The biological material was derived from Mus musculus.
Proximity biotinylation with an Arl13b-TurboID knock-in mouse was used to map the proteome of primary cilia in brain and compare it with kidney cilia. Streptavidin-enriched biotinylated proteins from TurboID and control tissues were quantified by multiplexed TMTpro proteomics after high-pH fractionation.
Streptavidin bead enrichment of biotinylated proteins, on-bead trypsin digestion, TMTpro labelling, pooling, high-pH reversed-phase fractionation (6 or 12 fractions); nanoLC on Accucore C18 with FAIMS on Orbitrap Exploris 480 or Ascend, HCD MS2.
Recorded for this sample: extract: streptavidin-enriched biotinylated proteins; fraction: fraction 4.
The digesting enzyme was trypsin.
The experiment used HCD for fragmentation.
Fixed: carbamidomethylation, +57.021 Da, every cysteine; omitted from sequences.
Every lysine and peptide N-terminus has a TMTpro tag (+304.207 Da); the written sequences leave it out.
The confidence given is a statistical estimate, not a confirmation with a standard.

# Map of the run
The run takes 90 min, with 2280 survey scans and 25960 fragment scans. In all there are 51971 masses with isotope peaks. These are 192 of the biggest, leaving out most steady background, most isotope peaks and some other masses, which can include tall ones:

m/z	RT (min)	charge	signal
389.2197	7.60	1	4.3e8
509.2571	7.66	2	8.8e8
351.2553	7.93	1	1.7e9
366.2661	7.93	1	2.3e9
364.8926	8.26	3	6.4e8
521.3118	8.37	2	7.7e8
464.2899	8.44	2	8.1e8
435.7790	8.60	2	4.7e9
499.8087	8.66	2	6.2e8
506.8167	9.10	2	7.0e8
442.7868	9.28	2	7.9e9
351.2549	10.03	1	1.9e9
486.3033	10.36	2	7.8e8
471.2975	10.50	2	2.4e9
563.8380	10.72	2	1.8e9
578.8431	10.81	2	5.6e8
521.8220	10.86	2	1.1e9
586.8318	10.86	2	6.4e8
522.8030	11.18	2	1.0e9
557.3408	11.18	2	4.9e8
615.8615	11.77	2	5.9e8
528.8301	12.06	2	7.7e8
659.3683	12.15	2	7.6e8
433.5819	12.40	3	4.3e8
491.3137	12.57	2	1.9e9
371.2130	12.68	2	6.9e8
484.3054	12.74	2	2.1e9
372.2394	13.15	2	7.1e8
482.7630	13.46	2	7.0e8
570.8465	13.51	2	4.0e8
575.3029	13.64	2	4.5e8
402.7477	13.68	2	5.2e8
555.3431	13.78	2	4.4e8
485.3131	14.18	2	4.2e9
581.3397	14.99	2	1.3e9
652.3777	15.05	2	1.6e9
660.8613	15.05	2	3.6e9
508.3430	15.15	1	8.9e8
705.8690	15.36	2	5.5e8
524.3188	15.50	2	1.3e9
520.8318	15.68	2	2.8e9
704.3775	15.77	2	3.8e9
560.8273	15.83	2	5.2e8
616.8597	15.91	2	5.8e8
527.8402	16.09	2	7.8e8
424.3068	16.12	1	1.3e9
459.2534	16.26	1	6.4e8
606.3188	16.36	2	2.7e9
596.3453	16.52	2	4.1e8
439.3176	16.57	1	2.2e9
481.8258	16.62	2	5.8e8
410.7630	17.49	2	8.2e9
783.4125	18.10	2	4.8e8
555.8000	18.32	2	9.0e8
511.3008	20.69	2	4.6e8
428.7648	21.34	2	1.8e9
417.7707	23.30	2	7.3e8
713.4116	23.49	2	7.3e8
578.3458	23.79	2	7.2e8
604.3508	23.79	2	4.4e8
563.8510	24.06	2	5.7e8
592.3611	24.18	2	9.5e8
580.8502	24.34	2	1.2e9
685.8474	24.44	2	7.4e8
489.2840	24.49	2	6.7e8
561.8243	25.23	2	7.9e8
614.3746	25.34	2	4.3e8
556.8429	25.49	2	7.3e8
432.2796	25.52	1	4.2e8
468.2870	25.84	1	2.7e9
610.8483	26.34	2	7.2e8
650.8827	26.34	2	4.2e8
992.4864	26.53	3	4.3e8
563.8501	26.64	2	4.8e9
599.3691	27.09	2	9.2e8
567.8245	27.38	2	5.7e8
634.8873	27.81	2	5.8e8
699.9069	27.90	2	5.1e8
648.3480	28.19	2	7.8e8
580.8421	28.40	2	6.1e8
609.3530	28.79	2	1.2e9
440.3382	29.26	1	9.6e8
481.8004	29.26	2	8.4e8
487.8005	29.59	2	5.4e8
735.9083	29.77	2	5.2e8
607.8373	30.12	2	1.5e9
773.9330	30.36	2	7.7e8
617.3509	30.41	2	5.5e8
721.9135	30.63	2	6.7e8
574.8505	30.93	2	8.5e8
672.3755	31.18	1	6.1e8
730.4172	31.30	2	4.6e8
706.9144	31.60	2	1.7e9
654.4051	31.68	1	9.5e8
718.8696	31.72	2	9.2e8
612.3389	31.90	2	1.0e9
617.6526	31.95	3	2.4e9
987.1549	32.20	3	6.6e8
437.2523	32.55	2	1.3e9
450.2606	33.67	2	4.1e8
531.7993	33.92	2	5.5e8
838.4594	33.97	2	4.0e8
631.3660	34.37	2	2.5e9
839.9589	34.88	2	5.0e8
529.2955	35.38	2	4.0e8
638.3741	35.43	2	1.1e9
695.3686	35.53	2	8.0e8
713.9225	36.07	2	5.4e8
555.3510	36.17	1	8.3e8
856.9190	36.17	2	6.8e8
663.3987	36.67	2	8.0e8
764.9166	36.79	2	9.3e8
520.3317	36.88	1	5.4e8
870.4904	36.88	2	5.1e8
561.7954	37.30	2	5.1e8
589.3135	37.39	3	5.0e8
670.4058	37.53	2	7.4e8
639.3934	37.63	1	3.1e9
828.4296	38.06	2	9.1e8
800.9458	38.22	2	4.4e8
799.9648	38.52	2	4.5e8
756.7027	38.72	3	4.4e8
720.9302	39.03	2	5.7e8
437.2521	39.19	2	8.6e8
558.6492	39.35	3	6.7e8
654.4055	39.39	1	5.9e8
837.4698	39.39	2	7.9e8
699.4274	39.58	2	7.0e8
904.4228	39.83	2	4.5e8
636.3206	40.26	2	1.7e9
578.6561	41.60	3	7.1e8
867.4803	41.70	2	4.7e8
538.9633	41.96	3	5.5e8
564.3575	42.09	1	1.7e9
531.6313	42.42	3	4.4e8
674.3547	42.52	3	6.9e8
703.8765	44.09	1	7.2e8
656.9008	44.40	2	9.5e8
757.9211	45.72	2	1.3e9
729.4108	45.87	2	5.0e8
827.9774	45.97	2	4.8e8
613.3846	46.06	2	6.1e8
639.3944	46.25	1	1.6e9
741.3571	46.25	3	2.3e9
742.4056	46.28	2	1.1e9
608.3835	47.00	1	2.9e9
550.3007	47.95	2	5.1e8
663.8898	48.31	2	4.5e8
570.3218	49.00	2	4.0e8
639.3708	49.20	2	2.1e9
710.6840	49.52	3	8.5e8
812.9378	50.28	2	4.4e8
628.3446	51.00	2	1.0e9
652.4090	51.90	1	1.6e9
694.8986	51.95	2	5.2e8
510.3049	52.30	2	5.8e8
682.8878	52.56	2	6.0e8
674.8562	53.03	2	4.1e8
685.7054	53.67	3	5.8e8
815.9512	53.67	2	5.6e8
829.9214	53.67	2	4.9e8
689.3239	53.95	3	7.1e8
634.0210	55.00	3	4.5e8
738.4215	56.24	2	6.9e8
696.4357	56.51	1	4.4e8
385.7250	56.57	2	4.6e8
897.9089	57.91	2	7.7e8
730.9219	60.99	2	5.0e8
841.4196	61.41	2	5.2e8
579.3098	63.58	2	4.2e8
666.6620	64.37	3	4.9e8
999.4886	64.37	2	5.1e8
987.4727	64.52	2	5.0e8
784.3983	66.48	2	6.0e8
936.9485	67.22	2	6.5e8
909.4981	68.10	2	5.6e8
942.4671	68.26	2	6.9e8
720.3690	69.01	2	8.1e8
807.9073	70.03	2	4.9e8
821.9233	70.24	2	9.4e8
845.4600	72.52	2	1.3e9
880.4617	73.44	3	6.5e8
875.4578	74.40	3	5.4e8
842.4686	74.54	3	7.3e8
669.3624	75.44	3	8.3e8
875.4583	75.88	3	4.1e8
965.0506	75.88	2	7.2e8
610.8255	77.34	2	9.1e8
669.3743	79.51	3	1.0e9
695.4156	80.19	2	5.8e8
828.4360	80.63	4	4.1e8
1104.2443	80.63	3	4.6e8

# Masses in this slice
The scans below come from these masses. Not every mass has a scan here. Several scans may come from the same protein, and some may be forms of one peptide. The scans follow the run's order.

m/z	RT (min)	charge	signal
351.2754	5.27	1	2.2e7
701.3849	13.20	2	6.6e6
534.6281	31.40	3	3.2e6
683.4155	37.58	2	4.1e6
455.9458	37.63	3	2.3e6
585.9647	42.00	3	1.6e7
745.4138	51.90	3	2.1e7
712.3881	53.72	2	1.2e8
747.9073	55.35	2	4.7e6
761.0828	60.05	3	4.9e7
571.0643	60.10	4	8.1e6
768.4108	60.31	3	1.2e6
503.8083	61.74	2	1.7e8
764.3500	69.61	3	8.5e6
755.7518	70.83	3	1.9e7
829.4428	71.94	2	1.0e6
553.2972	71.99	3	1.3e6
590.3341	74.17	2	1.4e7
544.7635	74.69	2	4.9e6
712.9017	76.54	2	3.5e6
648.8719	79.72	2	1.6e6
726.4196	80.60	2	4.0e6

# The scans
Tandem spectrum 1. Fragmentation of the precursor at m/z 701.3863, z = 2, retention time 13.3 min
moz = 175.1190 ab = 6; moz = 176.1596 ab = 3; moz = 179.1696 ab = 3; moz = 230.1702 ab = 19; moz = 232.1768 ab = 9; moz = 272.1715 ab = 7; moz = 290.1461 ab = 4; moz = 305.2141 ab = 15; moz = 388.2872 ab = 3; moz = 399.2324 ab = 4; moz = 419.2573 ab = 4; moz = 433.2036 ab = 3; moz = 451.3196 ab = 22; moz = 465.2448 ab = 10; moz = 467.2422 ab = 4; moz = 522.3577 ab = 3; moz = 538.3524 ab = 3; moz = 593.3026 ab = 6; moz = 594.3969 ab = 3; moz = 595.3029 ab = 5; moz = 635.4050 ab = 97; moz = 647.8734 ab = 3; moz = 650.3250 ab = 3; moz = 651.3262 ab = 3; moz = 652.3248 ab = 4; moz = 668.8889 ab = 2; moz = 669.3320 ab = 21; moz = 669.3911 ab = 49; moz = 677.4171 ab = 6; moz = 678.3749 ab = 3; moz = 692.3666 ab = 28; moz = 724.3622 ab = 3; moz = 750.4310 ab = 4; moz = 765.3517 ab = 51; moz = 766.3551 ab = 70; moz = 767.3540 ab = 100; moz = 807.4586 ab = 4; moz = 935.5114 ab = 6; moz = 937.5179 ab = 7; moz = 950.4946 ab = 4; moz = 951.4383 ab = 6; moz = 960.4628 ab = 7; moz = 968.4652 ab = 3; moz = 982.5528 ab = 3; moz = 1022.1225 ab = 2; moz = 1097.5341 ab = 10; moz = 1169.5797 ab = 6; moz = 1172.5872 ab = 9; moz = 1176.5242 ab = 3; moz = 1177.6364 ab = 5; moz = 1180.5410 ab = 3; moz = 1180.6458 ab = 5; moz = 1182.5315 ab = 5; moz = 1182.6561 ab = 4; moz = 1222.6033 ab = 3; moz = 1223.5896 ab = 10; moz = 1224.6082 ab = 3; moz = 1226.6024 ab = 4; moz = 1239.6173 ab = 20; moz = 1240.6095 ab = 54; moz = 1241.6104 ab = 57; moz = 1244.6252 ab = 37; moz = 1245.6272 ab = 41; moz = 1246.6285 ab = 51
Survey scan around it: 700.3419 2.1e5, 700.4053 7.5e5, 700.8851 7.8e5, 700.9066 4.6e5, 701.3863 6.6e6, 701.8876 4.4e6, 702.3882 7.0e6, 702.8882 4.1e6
Best match: CGAGDPSK via the M+2 peak
P(correct): 90%
Protein: Ephrin type-A receptor 4 (Epha4, Q03137)
Fragment assignments:
  451.3196 y(1) +K
  538.3524 y(2) +S
  635.4050 y(3) +P
  750.4310 y(4) +D
  807.4586 y(5) +G
  935.5114 y(7) +GA
  465.2448 b(1) +C
  593.3026 b(3) +GA
  650.3250 b(4) +G
  765.3517 b(5) +D
  305.2141 tag ion
  651.3262 b(4) iso1
  652.3248 b(4) iso2
  766.3551 b(5) iso1
  767.3540 b(5) iso2

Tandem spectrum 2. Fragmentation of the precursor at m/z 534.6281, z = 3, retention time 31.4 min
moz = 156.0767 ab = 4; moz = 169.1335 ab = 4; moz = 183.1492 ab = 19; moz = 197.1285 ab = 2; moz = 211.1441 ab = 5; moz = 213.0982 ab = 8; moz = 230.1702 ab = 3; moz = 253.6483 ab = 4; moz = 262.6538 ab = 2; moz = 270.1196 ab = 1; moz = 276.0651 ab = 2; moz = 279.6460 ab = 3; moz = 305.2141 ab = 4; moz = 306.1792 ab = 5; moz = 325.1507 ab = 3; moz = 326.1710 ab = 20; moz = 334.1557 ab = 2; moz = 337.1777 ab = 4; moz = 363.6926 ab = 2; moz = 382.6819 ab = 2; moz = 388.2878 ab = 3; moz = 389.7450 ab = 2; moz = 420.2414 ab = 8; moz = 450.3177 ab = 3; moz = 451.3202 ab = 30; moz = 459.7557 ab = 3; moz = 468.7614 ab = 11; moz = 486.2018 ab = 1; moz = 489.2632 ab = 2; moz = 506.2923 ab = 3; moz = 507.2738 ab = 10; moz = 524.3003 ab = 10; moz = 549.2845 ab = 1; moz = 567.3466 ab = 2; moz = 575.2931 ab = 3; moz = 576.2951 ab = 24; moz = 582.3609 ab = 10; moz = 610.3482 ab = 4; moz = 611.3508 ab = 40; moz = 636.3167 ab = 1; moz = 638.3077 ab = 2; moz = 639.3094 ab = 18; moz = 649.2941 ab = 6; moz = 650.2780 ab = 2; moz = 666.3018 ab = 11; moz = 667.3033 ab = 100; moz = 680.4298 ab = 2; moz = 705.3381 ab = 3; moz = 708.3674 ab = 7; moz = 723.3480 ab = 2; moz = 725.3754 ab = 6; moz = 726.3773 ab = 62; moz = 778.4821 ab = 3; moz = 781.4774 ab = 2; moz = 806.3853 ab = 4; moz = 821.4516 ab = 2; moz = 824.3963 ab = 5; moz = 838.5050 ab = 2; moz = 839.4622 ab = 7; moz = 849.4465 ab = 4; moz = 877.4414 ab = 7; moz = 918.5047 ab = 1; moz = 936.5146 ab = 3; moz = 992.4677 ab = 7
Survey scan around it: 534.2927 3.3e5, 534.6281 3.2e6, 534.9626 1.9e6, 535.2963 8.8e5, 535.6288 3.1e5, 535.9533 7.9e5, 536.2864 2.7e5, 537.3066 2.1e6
Best match: EDSSTPVMK
P(correct): 98%
Protein: DIS3-like exonuclease 2 (Dis3l2, Q8CI75)
Fragment assignments:
  451.3202 y(1) +K
  582.3609 y(2) +M
  778.4821 y(4) +PV
  389.7450 y(4)++
  549.2845 b(2) +ED
  636.3167 b(3) +S
  723.3480 b(4) +S
  824.3963 b(5) +T
  576.2951 y(8)-NH3++
  705.3381 b(4)-H2O
  806.3853 b(5)-H2O
  305.2141 tag ion

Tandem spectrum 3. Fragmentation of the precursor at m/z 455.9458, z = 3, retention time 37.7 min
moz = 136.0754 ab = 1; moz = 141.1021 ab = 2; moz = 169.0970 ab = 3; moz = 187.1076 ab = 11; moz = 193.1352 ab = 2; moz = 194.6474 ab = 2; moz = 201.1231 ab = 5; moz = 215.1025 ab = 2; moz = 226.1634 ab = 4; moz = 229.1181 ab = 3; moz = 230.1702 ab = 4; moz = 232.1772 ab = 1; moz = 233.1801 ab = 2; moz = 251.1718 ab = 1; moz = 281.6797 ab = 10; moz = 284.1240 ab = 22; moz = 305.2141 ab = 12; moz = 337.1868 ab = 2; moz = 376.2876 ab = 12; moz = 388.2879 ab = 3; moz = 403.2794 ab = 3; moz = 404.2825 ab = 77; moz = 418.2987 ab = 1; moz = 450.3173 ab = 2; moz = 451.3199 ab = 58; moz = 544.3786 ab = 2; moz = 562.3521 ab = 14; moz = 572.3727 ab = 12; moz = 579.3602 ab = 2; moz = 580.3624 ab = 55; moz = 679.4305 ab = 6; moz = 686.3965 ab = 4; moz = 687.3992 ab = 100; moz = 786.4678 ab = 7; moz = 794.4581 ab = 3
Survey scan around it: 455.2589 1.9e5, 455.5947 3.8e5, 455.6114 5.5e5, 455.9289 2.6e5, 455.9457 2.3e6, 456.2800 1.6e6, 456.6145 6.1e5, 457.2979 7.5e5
Best match: VPADVEK
P(correct): 99%
Protein: Sorting nexin-30 (Snx30, Q8CE50)
Fragment assignments:
  451.3199 y(1) +K
  226.1634 y(1)++
  580.3624 y(2) +E
  679.4305 y(3) +V
  794.4581 y(4) +D
  404.2825 b(1) +V
  572.3727 b(3) +PA
  687.3992 b(4) +D
  786.4678 b(5) +V
  562.3521 y(2)-H2O
  281.6797 y(2)-H2O++
  376.2876 a(1)
  544.3786 a(3)
  141.1021 int(PA-CO)
  169.0970 int(PA)
  187.1076 int(DV-CO)
  201.1231 int(VE-CO)
  215.1025 int(DV)
  229.1181 int(VE)
  284.1240 int(PAD)
  305.2141 tag ion

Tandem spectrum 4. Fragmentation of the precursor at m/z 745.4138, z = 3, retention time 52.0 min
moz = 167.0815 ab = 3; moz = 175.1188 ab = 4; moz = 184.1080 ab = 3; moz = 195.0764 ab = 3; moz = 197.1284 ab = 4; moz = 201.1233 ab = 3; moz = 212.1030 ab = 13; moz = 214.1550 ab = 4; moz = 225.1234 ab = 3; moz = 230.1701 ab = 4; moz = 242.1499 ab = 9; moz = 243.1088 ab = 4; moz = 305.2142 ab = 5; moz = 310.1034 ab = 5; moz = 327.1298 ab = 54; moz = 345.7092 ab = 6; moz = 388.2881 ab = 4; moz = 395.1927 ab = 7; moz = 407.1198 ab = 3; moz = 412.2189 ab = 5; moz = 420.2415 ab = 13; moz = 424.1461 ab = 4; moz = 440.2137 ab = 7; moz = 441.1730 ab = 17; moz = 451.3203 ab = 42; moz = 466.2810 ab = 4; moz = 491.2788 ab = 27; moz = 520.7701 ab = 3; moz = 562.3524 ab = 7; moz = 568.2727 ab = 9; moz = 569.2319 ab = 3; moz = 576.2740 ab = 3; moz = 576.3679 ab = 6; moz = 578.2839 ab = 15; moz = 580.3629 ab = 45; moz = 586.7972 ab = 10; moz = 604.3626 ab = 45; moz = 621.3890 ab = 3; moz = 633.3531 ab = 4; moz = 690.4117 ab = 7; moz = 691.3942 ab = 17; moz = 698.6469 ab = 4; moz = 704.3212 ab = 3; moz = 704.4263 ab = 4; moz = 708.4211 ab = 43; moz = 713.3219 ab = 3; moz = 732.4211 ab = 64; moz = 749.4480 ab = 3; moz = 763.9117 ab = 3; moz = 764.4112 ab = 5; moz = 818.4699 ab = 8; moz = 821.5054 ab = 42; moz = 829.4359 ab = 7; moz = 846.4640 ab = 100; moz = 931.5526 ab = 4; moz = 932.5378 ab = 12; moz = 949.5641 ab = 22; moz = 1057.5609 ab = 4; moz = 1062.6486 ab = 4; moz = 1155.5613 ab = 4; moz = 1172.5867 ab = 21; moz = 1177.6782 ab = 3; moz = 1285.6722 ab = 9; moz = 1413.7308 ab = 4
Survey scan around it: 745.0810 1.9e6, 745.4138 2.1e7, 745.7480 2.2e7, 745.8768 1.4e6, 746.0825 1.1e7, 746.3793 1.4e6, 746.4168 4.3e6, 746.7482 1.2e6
Best match: DAIQNPNDIQLQEK
P(correct): 99%
Protein: CYFIP-related Rac1 interactor A (Cyria, Q8BHZ0)
Fragment assignments:
  451.3203 y(1) +K
  580.3629 y(2) +E
  708.4211 y(3) +Q
  821.5054 y(4) +L
  949.5641 y(5) +Q
  1062.6486 y(6) +I
  1177.6782 y(7) +D
  420.2415 b(1) +D
  491.2788 b(2) +A
  604.3626 b(3) +I
  732.4211 b(4) +Q
  846.4640 b(5) +N
  1057.5609 b(7) +PN
  1172.5867 b(8) +D
  1285.6722 b(9) +I
  1413.7308 b(10) +Q
  562.3524 y(2)-H2O
  690.4117 y(3)-H2O
  691.3942 y(3)-NH3
  345.7092 y(3)-H2O++
  931.5526 y(5)-H2O
  932.5378 y(5)-NH3
  466.2810 y(5)-H2O++
  829.4359 b(5)-NH3
  1155.5613 b(8)-NH3
  576.3679 a(3)
  704.4263 a(4)
  818.4699 a(5)
  184.1080 int(NP-CO)
  212.1030 int(NP)
  214.1550 int(IQ-CO)
  242.1499 int(IQ)
  243.1088 int(QN)
  327.1298 int(PND)
  440.2137 int(PNDI)
  441.1730 int(NPND)
  568.2727 int(PNDIQ)
  305.2142 tag ion

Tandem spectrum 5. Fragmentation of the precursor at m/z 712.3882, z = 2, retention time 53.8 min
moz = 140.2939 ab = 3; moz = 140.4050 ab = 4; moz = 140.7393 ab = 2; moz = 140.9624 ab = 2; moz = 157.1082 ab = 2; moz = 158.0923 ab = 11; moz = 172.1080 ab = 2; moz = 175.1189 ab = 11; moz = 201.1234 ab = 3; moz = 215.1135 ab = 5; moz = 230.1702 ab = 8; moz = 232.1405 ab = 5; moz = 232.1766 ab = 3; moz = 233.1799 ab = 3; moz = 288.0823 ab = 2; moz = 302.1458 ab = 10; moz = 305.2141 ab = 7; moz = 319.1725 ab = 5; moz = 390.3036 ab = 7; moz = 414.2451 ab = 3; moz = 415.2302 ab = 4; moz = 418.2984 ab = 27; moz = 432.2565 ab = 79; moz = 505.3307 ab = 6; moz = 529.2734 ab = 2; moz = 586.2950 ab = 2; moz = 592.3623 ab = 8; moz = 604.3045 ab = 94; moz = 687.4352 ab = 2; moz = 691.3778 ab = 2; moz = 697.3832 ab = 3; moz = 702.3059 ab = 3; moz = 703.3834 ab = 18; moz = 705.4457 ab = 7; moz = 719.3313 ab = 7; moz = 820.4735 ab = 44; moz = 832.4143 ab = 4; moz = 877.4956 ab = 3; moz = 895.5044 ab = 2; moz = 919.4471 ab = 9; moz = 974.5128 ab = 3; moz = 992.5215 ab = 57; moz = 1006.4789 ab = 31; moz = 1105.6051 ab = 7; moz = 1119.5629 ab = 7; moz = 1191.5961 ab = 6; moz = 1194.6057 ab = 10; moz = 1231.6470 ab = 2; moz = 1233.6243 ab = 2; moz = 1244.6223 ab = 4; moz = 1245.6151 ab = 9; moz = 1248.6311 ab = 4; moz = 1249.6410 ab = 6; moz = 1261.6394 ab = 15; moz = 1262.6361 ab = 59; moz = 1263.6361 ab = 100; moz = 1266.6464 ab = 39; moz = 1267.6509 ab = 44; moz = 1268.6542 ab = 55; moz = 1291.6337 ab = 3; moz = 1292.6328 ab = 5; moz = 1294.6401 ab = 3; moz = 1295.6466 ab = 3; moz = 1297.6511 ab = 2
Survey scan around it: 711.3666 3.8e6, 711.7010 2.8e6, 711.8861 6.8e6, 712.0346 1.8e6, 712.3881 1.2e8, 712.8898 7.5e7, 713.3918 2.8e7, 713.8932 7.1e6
Best match: LSSLDGDLSGR
P(correct): 99%
Protein: Creatine kinase B-type (Ckb, Q04447)
Fragment assignments:
  175.1189 y(1) +R
  232.1405 y(2) +G
  319.1725 y(3) +S
  432.2565 y(4) +L
  604.3045 y(6) +GD
  719.3313 y(7) +D
  832.4143 y(8) +L
  919.4471 y(9) +S
  1006.4789 y(10) +S
  418.2984 b(1) +L
  505.3307 b(2) +S
  592.3623 b(3) +S
  705.4457 b(4) +L
  820.4735 b(5) +D
  877.4956 b(6) +G
  992.5215 b(7) +D
  1105.6051 b(8) +L
  157.1082 y(1)-H2O
  158.0923 y(1)-NH3
  215.1135 y(2)-NH3
  302.1458 y(3)-NH3
  414.2451 y(4)-H2O
  415.2302 y(4)-NH3
  529.2734 y(5)-H2O
  586.2950 y(6)-H2O
  702.3059 y(7)-NH3
  687.4352 b(4)-H2O
  974.5128 b(7)-H2O
  1231.6470 b(10)-H2O
  390.3036 a(1)
  703.3834 p-H2O++
  201.1234 int(SL)
  288.0823 int(DGD)
  305.2141 tag ion

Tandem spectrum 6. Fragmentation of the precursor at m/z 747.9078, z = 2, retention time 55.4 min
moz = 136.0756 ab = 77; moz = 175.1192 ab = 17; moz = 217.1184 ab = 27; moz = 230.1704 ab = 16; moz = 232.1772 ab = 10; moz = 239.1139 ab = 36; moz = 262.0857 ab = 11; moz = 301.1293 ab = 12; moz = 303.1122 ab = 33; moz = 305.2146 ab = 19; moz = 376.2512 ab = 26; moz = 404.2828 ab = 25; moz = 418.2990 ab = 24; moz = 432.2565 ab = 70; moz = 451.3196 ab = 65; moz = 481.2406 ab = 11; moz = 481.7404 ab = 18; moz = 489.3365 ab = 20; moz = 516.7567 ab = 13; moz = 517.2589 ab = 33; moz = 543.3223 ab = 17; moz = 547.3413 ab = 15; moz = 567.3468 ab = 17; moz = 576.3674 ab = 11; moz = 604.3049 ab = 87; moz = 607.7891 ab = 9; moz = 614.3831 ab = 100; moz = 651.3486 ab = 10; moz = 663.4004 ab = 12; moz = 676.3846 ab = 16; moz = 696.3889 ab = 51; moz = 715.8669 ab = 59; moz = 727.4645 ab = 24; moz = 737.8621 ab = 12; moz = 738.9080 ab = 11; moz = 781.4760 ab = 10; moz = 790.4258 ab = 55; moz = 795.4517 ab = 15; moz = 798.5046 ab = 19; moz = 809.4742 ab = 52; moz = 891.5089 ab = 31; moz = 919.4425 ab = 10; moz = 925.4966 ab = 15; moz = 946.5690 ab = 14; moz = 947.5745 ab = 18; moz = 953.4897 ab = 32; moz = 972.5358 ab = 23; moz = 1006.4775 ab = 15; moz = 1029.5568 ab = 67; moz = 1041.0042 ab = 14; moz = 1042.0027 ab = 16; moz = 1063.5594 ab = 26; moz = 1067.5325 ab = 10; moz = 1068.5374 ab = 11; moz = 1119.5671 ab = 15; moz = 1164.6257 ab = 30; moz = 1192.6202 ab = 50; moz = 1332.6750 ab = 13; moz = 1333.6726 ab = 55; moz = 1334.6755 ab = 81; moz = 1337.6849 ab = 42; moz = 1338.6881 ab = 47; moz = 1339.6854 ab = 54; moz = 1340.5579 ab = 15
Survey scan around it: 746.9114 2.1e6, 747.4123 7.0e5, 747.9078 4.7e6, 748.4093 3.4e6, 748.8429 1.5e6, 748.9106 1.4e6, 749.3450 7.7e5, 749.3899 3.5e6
Relative to scan 5, the neutral mass is about 71.04 Da heavier. The peaks in common include scan 5's y(1), y(4), y(6), y(9) and y(10). Shifted by that mass: scan 5's b(1) to 489.3365 (b(2) here), b(2) to 576.3674 (b(3) here), b(3) to 663.4004 (b(4) here), b(5) to 891.5089 (b(6) here), b(7) to 1063.5594 (b(8) here).
Best match: ALSSLDGDLSGR
P(correct): 99%
Protein: Creatine kinase B-type (Ckb, Q04447)
Fragment assignments:
  175.1192 y(1) +R
  432.2565 y(4) +LSG
  604.3049 y(6) +GD
  919.4425 y(9) +SLD
  1006.4775 y(10) +S
  1119.5671 y(11) +L
  376.2512 b(1) +A
  489.3365 b(2) +L
  576.3674 b(3) +S
  663.4004 b(4) +S
  891.5089 b(6) +LD
  1063.5594 b(8) +GD
  738.9080 p-H2O++
  305.2146 tag ion

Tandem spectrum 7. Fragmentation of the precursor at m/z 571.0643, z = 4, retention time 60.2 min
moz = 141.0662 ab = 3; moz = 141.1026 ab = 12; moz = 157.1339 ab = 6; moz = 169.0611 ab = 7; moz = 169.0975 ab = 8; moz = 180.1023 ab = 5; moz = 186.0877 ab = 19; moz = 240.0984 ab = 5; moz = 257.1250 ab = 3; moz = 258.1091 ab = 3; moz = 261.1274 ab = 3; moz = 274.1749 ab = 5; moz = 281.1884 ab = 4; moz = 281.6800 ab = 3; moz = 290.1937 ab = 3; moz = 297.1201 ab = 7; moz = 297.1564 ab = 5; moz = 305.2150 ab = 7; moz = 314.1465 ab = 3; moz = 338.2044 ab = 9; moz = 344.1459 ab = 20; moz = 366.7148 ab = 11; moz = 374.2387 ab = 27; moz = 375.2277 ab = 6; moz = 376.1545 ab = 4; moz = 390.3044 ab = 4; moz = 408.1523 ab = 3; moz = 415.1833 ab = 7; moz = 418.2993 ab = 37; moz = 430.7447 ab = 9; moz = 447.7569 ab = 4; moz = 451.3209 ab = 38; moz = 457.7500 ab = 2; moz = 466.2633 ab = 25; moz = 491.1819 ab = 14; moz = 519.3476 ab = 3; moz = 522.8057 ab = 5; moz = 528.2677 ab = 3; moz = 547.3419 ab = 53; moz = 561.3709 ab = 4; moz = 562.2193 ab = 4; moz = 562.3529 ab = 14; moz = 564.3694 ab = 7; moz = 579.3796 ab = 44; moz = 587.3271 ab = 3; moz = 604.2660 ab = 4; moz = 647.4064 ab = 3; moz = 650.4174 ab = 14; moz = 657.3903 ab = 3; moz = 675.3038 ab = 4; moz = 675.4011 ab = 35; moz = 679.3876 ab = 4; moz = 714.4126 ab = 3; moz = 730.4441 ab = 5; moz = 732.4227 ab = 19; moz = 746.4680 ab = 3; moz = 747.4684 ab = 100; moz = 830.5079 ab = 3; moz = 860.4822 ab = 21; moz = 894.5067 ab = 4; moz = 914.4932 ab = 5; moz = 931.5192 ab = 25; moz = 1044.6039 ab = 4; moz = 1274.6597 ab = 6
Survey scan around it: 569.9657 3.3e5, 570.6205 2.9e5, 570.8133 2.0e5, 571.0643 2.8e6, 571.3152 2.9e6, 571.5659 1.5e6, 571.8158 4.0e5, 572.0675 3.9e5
Best match: LEQGQAIDDLM(+15.99)PAQK
P(correct): 99%
Protein: Creatine kinase B-type (Ckb, Q04447)
Fragment assignments:
  451.3209 y(1) +K
  579.3796 y(2) +Q
  290.1937 y(2)++
  650.4174 y(3) +A
  747.4684 y(4) +P
  374.2387 y(4)++
  894.5067 y(5) +M(+15.99)
  447.7569 y(5)++
  418.2993 b(1) +L
  547.3419 b(2) +E
  675.4011 b(3) +Q
  732.4227 b(4) +G
  860.4822 b(5) +Q
  931.5192 b(6) +A
  1044.6039 b(7) +I
  1274.6597 b(9) +DD
  561.3709 y(2)-H2O
  562.3529 y(2)-NH3
  281.6800 y(2)-NH3++
  730.4441 y(4)-NH3
  830.5079 y(5)-CH4SO
  657.3903 b(3)-H2O
  714.4126 b(4)-H2O
  914.4932 b(6)-NH3
  390.3044 a(1)
  519.3476 a(2)
  647.4064 a(3)
  141.1026 int(PA-CO)
  169.0975 int(PA)
  186.0877 int(QG)
  240.0984 int(EQ-H2O)
  257.1250 int(GQA)
  258.1091 int(EQ)
  261.1274 int(LM(+15.99))
  297.1564 int(PAQ)
  314.1465 int(QGQ)
  344.1459 int(IDD)
  376.1545 int(DLM(+15.99))
  415.1833 int(AIDD)
  491.1819 int(DDLM(+15.99))
  305.2150 tag ion

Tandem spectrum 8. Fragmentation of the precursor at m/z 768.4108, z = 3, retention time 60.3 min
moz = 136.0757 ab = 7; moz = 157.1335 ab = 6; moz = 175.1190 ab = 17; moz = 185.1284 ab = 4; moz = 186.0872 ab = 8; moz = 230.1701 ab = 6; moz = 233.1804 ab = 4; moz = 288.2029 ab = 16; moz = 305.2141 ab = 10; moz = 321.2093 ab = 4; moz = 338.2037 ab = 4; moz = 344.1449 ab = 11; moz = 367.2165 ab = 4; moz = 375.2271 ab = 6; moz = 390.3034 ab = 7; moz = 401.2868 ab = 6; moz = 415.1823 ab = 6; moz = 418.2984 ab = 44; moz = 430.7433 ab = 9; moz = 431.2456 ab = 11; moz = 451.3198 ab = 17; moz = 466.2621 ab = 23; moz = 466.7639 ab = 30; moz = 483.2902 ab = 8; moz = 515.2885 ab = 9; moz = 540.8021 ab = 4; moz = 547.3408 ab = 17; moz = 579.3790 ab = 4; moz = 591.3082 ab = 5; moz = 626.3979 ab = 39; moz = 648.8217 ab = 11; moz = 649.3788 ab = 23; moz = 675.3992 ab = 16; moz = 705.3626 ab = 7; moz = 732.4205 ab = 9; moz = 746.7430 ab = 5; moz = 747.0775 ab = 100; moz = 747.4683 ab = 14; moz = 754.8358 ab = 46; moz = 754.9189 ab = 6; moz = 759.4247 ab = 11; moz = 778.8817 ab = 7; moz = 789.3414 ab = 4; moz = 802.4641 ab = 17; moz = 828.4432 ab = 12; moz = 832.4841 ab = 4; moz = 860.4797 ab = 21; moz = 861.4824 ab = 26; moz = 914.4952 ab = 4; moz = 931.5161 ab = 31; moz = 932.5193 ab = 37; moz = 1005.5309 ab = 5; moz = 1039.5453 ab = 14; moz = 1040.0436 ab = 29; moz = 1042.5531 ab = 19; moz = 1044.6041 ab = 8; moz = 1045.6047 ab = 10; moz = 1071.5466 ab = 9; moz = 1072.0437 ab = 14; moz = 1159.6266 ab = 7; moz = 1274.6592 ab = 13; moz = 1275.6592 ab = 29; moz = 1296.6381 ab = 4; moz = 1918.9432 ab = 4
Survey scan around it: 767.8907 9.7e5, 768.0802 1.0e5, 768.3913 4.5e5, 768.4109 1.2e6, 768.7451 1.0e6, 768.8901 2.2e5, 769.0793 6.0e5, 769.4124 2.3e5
Relative to scan 7, the neutral mass is about 21.98 Da heavier. Recurring here: scan 7's b(3), b(4), b(5), b(6), b(7), y(1), y(2) and y(4). Moved by the same mass: that scan's b(9) to 1296.6381.
Best match: LEQGQAIDDLM(+15.99)PAQK, carrying a sodium ion in place of a proton (+21.982 Da) at an undetermined site
P(correct): 90%
Protein: Creatine kinase B-type (Ckb, Q04447)
Fragment assignments:
  451.3198 y(1) +K
  579.3790 y(2) +Q
  747.4683 y(4) +PA
  418.2984 b(1) +L
  547.3408 b(2) +E
  675.3992 b(3) +Q
  732.4205 b(4) +G
  860.4797 b(5) +Q
  931.5161 b(6) +A
  1044.6041 b(7) +I
  1159.6266 b(8) +D
  1296.6381 b(9) +D(+21.98)
  914.4952 b(6)-NH3
  390.3034 a(1)
  832.4841 a(5)
  747.0775 p-CH4SO+++
  305.2141 tag ion
  1045.6047 b(7) iso1

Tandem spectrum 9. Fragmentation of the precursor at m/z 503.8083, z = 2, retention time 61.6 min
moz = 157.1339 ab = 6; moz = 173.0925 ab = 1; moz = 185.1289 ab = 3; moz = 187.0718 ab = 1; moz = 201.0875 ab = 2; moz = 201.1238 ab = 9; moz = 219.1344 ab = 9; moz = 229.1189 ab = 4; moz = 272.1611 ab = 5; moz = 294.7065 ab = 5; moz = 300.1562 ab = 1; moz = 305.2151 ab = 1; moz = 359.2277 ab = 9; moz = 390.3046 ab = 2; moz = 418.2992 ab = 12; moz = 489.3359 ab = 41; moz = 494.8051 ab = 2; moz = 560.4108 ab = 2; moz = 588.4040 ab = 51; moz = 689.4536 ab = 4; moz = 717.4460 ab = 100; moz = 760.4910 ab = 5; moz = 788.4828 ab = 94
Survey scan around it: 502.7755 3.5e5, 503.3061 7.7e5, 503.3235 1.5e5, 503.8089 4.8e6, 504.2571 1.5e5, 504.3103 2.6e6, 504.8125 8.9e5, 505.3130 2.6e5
Best match: LAVEALS
P(correct): 98%
Protein: Creatine kinase B-type (Ckb, Q04447) (or a close relative)
Fragment assignments:
  219.1344 y(2) +LS
  418.2992 b(1) +L
  489.3359 b(2) +A
  588.4040 b(3) +V
  717.4460 b(4) +E
  788.4828 b(5) +A
  201.1238 y(2)-H2O
  272.1611 y(3)-H2O
  390.3046 a(1)
  560.4108 a(3)
  689.4536 a(4)
  760.4910 a(5)
  494.8051 p-H2O++
  157.1339 int(AL-CO)
  173.0925 int(EA-CO)
  185.1289 int(AL)
  201.0875 int(EA)
  229.1189 int(VE)
  300.1562 int(AVE)
  305.2151 tag ion

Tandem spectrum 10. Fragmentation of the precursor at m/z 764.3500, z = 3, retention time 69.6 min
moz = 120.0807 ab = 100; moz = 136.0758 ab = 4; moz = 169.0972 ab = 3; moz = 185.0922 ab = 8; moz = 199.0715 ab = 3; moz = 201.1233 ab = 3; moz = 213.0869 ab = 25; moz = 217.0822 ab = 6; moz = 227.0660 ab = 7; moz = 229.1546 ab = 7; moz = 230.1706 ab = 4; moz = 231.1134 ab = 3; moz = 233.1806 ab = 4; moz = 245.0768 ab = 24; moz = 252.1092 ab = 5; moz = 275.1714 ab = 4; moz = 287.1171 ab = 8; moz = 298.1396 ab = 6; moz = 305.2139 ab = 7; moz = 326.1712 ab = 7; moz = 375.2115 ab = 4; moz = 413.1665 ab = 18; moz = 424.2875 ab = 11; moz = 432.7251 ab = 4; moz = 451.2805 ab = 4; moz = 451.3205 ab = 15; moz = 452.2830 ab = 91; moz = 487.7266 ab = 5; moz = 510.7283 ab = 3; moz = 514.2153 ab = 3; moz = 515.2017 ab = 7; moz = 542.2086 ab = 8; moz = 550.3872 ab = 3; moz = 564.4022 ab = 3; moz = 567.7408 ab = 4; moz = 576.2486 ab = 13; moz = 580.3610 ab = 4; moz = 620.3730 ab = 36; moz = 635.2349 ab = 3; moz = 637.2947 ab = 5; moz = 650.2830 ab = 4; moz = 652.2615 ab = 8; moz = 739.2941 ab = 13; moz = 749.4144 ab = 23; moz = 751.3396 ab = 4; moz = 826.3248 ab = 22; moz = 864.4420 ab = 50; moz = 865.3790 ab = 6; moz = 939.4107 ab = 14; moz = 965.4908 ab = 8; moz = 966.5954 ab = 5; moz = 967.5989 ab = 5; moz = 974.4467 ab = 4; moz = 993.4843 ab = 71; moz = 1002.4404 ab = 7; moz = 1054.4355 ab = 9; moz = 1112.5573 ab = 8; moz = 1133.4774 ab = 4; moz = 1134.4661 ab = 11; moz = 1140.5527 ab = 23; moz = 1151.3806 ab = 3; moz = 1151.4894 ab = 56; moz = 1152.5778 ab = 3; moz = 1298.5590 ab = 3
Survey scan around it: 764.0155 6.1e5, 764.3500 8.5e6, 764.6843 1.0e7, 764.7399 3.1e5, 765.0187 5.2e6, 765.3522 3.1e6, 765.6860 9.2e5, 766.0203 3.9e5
Best match: FPAEDEFPDLSSHNNHM
P(correct): 99%
Protein: Creatine kinase B-type (Ckb, Q04447)
Fragment assignments:
  287.1171 y(2) +HM
  515.2017 y(4) +NN
  652.2615 y(5) +H
  739.2941 y(6) +S
  826.3248 y(7) +S
  939.4107 y(8) +L
  1054.4355 y(9) +D
  1151.4894 y(10) +P
  576.2486 y(10)++
  1298.5590 y(11) +F
  452.2830 b(1) +F
  620.3730 b(3) +PA
  749.4144 b(4) +E
  864.4420 b(5) +D
  993.4843 b(6) +E
  1140.5527 b(7) +F
  635.2349 y(5)-NH3
  1133.4774 y(10)-H2O
  1134.4661 y(10)-NH3
  567.7408 y(10)-NH3++
  424.2875 a(1)
  965.4908 a(6)
  1112.5573 a(7)
  169.0972 int(PA)
  185.0922 int(PD-CO)
  201.1233 int(LS)
  213.0869 int(PD)
  217.0822 int(ED-CO)
  227.0660 int(ED-H2O)
  245.0768 int(ED)
  252.1092 int(HN)
  298.1396 int(PAE)
  326.1712 int(PDL)
  413.1665 int(PAED)
  542.2086 int(PAEDE)
  637.2947 int(PDLSSH)
  120.0807 Imm-F
  305.2139 tag ion

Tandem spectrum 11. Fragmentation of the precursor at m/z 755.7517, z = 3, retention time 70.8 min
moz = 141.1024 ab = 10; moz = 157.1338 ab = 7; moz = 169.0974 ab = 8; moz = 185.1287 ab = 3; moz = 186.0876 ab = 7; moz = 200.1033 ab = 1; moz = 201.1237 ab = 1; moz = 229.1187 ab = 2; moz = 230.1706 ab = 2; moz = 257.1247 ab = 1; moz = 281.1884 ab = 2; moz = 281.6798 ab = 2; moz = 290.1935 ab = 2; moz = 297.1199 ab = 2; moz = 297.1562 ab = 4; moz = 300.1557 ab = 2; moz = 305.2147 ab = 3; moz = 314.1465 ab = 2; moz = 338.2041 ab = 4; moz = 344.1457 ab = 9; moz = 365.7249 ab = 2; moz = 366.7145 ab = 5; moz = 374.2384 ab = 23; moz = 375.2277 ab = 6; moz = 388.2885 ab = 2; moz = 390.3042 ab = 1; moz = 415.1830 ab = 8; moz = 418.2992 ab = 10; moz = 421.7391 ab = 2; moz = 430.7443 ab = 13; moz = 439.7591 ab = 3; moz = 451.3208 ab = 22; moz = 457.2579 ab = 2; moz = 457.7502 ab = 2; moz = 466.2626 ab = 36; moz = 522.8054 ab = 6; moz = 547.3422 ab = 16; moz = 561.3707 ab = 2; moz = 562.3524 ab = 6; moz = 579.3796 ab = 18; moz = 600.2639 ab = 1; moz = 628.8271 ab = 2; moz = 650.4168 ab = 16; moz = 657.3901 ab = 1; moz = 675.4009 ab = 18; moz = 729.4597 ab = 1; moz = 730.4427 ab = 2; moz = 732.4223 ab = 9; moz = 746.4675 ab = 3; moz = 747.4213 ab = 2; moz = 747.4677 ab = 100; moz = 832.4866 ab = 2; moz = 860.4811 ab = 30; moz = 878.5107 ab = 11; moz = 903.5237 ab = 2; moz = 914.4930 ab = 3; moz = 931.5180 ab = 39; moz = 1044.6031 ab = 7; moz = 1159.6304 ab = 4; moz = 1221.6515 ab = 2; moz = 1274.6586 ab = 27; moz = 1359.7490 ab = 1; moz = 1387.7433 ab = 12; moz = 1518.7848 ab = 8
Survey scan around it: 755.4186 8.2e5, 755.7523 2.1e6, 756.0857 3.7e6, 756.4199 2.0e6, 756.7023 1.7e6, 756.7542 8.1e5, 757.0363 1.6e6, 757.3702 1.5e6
Compared with scan 7, this peptide measures about 15.99 Da lighter. Recurring here: scan 7's b(7), b(9), y(1), y(2), y(2)++, y(3), y(4) and y(4)++. Shifted by that mass, divided by the ion's charge: that scan's y(5) to 878.5107, y(5)++ to 439.7591.
Best match: LEQGQAIDDLMPAQK
P(correct): 99%
Protein: Creatine kinase B-type (Ckb, Q04447)
Fragment assignments:
  451.3208 y(1) +K
  579.3796 y(2) +Q
  290.1935 y(2)++
  650.4168 y(3) +A
  747.4677 y(4) +P
  374.2384 y(4)++
  878.5107 y(5) +M
  439.7591 y(5)++
  1221.6515 y(8) +DDL
  418.2992 b(1) +L
  547.3422 b(2) +E
  675.4009 b(3) +Q
  732.4223 b(4) +G
  860.4811 b(5) +Q
  931.5180 b(6) +A
  1044.6031 b(7) +I
  1159.6304 b(8) +D
  1274.6586 b(9) +D
  1387.7433 b(10) +L
  1518.7848 b(11) +M
  561.3707 y(2)-H2O
  562.3524 y(2)-NH3
  281.6798 y(2)-NH3++
  729.4597 y(4)-H2O
  730.4427 y(4)-NH3
  365.7249 y(4)-NH3++
  657.3901 b(3)-H2O
  914.4930 b(6)-NH3
  390.3042 a(1)
  832.4866 a(5)
  903.5237 a(6)
  1359.7490 a(10)
  141.1024 int(PA-CO)
  157.1338 int(AI-CO)
  169.0974 int(PA)
  185.1287 int(AI)
  186.0876 int(QG)
  200.1033 int(QA)
  201.1237 int(ID-CO)
  229.1187 int(ID)
  257.1247 int(GQA)
  297.1562 int(PAQ)
  300.1557 int(AID)
  314.1465 int(QGQ)
  344.1457 int(IDD)
  415.1830 int(AIDD)
  305.2147 tag ion

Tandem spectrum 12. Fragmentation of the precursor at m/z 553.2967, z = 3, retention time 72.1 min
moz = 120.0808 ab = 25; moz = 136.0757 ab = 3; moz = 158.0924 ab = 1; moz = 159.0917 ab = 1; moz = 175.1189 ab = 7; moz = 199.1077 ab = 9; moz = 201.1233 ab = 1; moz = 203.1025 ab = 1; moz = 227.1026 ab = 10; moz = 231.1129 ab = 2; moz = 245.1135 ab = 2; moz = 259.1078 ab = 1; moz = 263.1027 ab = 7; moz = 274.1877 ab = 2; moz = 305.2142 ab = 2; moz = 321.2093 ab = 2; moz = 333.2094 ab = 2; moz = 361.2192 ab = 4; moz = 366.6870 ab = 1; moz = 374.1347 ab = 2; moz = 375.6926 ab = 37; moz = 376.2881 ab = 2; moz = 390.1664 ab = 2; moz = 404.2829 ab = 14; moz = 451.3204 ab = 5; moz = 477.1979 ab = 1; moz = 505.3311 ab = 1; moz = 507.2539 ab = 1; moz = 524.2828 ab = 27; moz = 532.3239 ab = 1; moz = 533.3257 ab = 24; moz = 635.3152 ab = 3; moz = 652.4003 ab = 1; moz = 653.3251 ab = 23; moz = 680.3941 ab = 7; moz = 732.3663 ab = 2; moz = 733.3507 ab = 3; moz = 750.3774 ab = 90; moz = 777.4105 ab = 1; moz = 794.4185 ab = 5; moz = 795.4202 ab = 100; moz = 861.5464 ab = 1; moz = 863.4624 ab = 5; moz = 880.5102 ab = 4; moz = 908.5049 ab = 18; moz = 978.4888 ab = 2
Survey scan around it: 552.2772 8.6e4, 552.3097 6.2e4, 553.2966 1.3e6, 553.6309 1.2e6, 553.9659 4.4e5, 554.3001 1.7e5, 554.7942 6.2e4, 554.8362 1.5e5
Best match: VEFDLPEYSVR
P(correct): 99%
Protein: Sorting nexin-30 (Snx30, Q8CE50)
Fragment assignments:
  175.1189 y(1) +R
  274.1877 y(2) +V
  361.2192 y(3) +S
  524.2828 y(4) +Y
  653.3251 y(5) +E
  750.3774 y(6) +P
  375.6926 y(6)++
  863.4624 y(7) +L
  978.4888 y(8) +D
  404.2829 b(1) +V
  533.3257 b(2) +E
  680.3941 b(3) +F
  795.4202 b(4) +D
  908.5049 b(5) +L
  158.0924 y(1)-NH3
  507.2539 y(4)-NH3
  635.3152 y(5)-H2O
  732.3663 y(6)-H2O
  733.3507 y(6)-NH3
  366.6870 y(6)-H2O++
  777.4105 b(4)-H2O
  376.2881 a(1)
  505.3311 a(2)
  652.4003 a(3)
  880.5102 a(5)
  199.1077 int(PE-CO)
  227.1026 int(PE)
  263.1027 int(FD)
  390.1664 int(PEY)
  477.1979 int(PEYS)
  120.0808 Imm-F
  136.0757 Imm-Y
  305.2142 tag ion

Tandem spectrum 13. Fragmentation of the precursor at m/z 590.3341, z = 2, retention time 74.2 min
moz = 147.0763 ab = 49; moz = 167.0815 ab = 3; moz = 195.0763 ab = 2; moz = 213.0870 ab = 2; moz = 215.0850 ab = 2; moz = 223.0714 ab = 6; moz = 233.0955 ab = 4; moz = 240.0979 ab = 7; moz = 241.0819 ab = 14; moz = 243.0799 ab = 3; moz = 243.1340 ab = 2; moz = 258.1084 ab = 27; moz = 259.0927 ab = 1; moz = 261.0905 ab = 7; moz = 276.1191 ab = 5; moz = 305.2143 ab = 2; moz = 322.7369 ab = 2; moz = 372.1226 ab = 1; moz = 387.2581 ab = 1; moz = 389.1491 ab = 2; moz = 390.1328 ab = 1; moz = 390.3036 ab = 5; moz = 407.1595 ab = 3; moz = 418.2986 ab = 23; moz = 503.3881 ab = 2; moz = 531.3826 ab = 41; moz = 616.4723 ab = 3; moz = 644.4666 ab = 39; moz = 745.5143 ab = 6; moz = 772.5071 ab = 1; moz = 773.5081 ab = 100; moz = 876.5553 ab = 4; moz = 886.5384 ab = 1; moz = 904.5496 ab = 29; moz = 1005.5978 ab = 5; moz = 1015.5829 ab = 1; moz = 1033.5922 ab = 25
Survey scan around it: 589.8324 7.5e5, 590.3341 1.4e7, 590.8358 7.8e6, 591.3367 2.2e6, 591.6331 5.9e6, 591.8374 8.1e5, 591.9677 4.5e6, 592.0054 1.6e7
Best match: LLIEMEQ
P(correct): 99%
Protein: Creatine kinase B-type (Ckb, Q04447)
Fragment assignments:
  147.0763 y(1) +Q
  276.1191 y(2) +E
  407.1595 y(3) +M
  418.2986 b(1) +L
  531.3826 b(2) +L
  644.4666 b(3) +I
  773.5081 b(4) +E
  904.5496 b(5) +M
  1033.5922 b(6) +E
  258.1084 y(2)-H2O
  259.0927 y(2)-NH3
  389.1491 y(3)-H2O
  390.1328 y(3)-NH3
  886.5384 b(5)-H2O
  1015.5829 b(6)-H2O
  390.3036 a(1)
  503.3881 a(2)
  616.4723 a(3)
  745.5143 a(4)
  876.5553 a(5)
  1005.5978 a(6)
  233.0955 int(EM-CO)
  243.0799 int(EM-H2O)
  243.1340 int(IE)
  261.0905 int(EM)
  305.2143 tag ion

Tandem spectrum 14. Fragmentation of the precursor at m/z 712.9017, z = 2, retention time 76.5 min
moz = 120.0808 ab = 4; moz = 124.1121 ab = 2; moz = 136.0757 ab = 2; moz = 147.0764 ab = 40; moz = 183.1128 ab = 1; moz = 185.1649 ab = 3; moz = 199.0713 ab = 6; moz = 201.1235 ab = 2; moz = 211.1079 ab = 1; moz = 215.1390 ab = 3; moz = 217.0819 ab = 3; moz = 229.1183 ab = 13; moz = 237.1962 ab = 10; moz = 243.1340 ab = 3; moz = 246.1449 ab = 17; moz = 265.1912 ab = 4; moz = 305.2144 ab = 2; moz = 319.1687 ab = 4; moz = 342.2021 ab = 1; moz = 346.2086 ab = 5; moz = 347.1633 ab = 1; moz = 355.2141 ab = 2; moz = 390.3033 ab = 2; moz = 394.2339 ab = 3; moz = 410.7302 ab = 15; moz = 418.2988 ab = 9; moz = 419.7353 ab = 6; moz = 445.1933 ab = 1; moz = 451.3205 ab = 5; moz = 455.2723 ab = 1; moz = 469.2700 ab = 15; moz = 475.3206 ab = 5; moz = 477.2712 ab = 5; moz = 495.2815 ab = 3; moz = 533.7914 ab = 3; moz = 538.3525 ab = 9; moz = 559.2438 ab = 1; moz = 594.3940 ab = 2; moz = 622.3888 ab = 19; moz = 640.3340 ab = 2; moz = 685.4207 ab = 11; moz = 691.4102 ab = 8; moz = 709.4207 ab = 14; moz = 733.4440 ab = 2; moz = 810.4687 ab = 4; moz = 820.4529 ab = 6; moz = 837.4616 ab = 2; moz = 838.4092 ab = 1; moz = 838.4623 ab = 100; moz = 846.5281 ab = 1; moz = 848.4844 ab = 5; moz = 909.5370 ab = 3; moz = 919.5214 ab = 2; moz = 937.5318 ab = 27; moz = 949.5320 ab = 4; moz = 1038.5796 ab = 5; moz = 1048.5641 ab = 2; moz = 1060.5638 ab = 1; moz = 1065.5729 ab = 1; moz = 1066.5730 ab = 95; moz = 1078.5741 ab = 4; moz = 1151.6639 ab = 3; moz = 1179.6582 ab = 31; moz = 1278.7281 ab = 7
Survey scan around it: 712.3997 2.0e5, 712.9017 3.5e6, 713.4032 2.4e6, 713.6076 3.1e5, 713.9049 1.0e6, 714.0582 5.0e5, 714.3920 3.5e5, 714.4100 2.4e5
Best match: LGFSEVELVQ
P(correct): 99%
Protein: Creatine kinase B-type (Ckb, Q04447)
Fragment assignments:
  147.0764 y(1) +Q
  246.1449 y(2) +V
  418.2988 b(1) +L
  475.3206 b(2) +G
  622.3888 b(3) +F
  709.4207 b(4) +S
  838.4623 b(5) +E
  937.5318 b(6) +V
  1066.5730 b(7) +E
  1179.6582 b(8) +L
  1278.7281 b(9) +V
  229.1183 y(2)-NH3
  342.2021 y(3)-NH3
  691.4102 b(4)-H2O
  820.4529 b(5)-H2O
  919.5214 b(6)-H2O
  1048.5641 b(7)-H2O
  390.3033 a(1)
  594.3940 a(3)
  810.4687 a(5)
  909.5370 a(6)
  1038.5796 a(7)
  1151.6639 a(8)
  199.0713 int(SE-H2O)
  215.1390 int(EL-CO)
  217.0819 int(SE)
  243.1340 int(EL)
  445.1933 int(SEVE)
  120.0808 Imm-F
  305.2144 tag ion

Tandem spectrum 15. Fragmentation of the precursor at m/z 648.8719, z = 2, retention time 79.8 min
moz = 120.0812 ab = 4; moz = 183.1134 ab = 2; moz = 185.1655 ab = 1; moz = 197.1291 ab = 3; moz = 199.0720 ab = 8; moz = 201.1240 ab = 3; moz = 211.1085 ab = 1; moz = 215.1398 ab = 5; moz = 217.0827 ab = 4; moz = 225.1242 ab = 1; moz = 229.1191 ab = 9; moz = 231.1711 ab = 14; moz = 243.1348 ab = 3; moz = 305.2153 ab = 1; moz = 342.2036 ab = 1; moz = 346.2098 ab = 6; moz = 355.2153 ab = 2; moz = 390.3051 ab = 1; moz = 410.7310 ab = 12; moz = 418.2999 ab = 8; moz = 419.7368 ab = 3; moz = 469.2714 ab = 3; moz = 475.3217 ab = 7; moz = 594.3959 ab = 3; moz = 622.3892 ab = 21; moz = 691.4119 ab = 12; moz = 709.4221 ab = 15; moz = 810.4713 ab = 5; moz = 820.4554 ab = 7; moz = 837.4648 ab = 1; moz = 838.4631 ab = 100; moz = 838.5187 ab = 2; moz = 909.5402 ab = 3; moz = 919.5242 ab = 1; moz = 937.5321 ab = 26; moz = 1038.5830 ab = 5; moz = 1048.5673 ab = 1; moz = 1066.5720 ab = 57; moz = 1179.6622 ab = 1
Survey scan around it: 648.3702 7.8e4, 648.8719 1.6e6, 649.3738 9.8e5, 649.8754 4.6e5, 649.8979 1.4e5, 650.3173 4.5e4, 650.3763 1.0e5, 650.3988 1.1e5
Relative to scan 14, the neutral mass is about 128.06 Da lighter. The peaks in common include scan 14's b(1), b(2), b(3), b(4), b(5), b(6), b(7) and b(8).
Best match: LGFSEVELV
P(correct): 99%
Protein: Creatine kinase B-type (Ckb, Q04447)
Fragment assignments:
  231.1711 y(2) +LV
  418.2999 b(1) +L
  475.3217 b(2) +G
  622.3892 b(3) +F
  709.4221 b(4) +S
  838.4631 b(5) +E
  937.5321 b(6) +V
  1066.5720 b(7) +E
  1179.6622 b(8) +L
  342.2036 y(3)-H2O
  691.4119 b(4)-H2O
  820.4554 b(5)-H2O
  919.5242 b(6)-H2O
  1048.5673 b(7)-H2O
  390.3051 a(1)
  594.3959 a(3)
  810.4713 a(5)
  909.5402 a(6)
  1038.5830 a(7)
  199.0720 int(SE-H2O)
  201.1240 int(EV-CO)
  211.1085 int(EV-H2O)
  215.1398 int(EL-CO)
  217.0827 int(SE)
  225.1242 int(EL-H2O)
  229.1191 int(EV)
  243.1348 int(EL)
  120.0812 Imm-F
  305.2153 tag ion

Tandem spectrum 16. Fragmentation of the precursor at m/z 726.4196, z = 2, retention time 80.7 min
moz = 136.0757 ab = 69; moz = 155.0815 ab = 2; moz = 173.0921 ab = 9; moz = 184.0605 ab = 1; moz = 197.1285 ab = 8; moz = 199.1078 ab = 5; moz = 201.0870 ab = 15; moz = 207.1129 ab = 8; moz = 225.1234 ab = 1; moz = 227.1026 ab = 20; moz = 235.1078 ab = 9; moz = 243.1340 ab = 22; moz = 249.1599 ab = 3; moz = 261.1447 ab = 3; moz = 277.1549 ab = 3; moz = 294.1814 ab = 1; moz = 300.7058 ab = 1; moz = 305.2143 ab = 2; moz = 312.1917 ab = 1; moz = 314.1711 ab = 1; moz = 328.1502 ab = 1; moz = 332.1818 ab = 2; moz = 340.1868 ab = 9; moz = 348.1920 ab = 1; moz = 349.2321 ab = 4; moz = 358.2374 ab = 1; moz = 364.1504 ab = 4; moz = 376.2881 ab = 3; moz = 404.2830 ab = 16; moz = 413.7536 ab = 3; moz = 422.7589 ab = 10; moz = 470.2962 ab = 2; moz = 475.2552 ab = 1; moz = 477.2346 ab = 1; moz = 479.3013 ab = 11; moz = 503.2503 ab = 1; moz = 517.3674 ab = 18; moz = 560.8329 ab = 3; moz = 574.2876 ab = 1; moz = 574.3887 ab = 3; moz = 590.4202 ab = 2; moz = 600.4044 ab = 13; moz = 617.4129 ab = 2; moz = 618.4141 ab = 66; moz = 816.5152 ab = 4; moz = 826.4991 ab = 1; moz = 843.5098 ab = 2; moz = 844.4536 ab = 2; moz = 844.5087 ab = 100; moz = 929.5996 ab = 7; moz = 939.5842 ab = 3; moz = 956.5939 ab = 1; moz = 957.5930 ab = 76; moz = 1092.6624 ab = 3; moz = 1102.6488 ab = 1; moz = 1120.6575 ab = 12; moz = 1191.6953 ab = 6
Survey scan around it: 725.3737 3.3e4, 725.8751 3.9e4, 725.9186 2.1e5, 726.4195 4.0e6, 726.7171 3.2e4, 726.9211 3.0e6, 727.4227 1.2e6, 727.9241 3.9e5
Best match: VLTPELYAEL
P(correct): 99%
Protein: Creatine kinase B-type (Ckb, Q04447)
Fragment assignments:
  261.1447 y(2) +EL
  332.1818 y(3) +A
  404.2830 b(1) +V
  517.3674 b(2) +L
  618.4141 b(3) +T
  844.5087 b(5) +PE
  957.5930 b(6) +L
  1120.6575 b(7) +Y
  1191.6953 b(8) +A
  243.1340 y(2)-H2O
  314.1711 y(3)-H2O
  477.2346 y(4)-H2O
  600.4044 b(3)-H2O
  826.4991 b(5)-H2O
  939.5842 b(6)-H2O
  1102.6488 b(7)-H2O
  376.2881 a(1)
  590.4202 a(3)
  816.5152 a(5)
  929.5996 a(6)
  1092.6624 a(7)
  173.0921 int(AE-CO)
  199.1078 int(TP)
  201.0870 int(AE)
  207.1129 int(YA-CO)
  227.1026 int(PE)
  235.1078 int(YA)
  249.1599 int(LY-CO)
  277.1549 int(LY)
  294.1814 int(LTP-H2O)
  312.1917 int(LTP)
  328.1502 int(TPE)
  340.1868 int(PEL)
  348.1920 int(LYA)
  364.1504 int(YAE)
  503.2503 int(PELY)
  574.2876 int(PELYA)
  136.0757 Imm-Y
  305.2143 tag ion

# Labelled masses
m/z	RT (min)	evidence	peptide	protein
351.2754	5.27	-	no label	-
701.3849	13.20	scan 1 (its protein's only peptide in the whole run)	CGAGDPSK via the M+2 peak	Epha4 (rests on one peptide)
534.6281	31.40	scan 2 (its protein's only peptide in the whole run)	EDSSTPVMK	Dis3l2 (rests on one peptide)
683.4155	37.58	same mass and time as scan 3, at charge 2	VPADVEK	Snx30
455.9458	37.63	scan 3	VPADVEK	Snx30
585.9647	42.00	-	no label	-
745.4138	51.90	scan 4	DAIQNPNDIQLQEK	Cyria
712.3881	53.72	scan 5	LSSLDGDLSGR	Ckb
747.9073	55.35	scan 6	ALSSLDGDLSGR	Ckb
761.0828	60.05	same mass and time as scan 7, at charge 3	LEQGQAIDDLM(+15.99)PAQK	Ckb
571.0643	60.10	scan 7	LEQGQAIDDLM(+15.99)PAQK	Ckb
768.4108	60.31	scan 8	LEQGQAIDDLM(+15.99)PAQK with a sodium ion in place of a proton (+21.982 Da) (unlocalised)	Ckb
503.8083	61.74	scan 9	LAVEALS	Ckb (or a close relative)
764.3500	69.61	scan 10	FPAEDEFPDLSSHNNHM	Ckb
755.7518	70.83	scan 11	LEQGQAIDDLMPAQK	Ckb
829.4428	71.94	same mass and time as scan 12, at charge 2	VEFDLPEYSVR	Snx30
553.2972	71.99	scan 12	VEFDLPEYSVR	Snx30
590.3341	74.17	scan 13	LLIEMEQ	Ckb
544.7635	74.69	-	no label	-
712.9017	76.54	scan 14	LGFSEVELVQ	Ckb
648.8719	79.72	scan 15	LGFSEVELV	Ckb
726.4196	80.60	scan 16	VLTPELYAEL	Ckb

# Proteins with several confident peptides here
- Scans 3 and 12: 2 peptides of Sorting nexin-30 (Snx30, Q8CE50). These scans cover residues 120-130 and 368-374 of its 437 residues.
- Scans 5, 6, 7, 8, 9, 10, 11, 13, 14, 15 and 16: 9 peptides of Creatine kinase B-type (Ckb, Q04447). These scans cover residues 14-30, 33-42, 157-172, 342-351, 359-365 and 367-381 of its 381 residues. 1 of the peptides could also come from a close relative.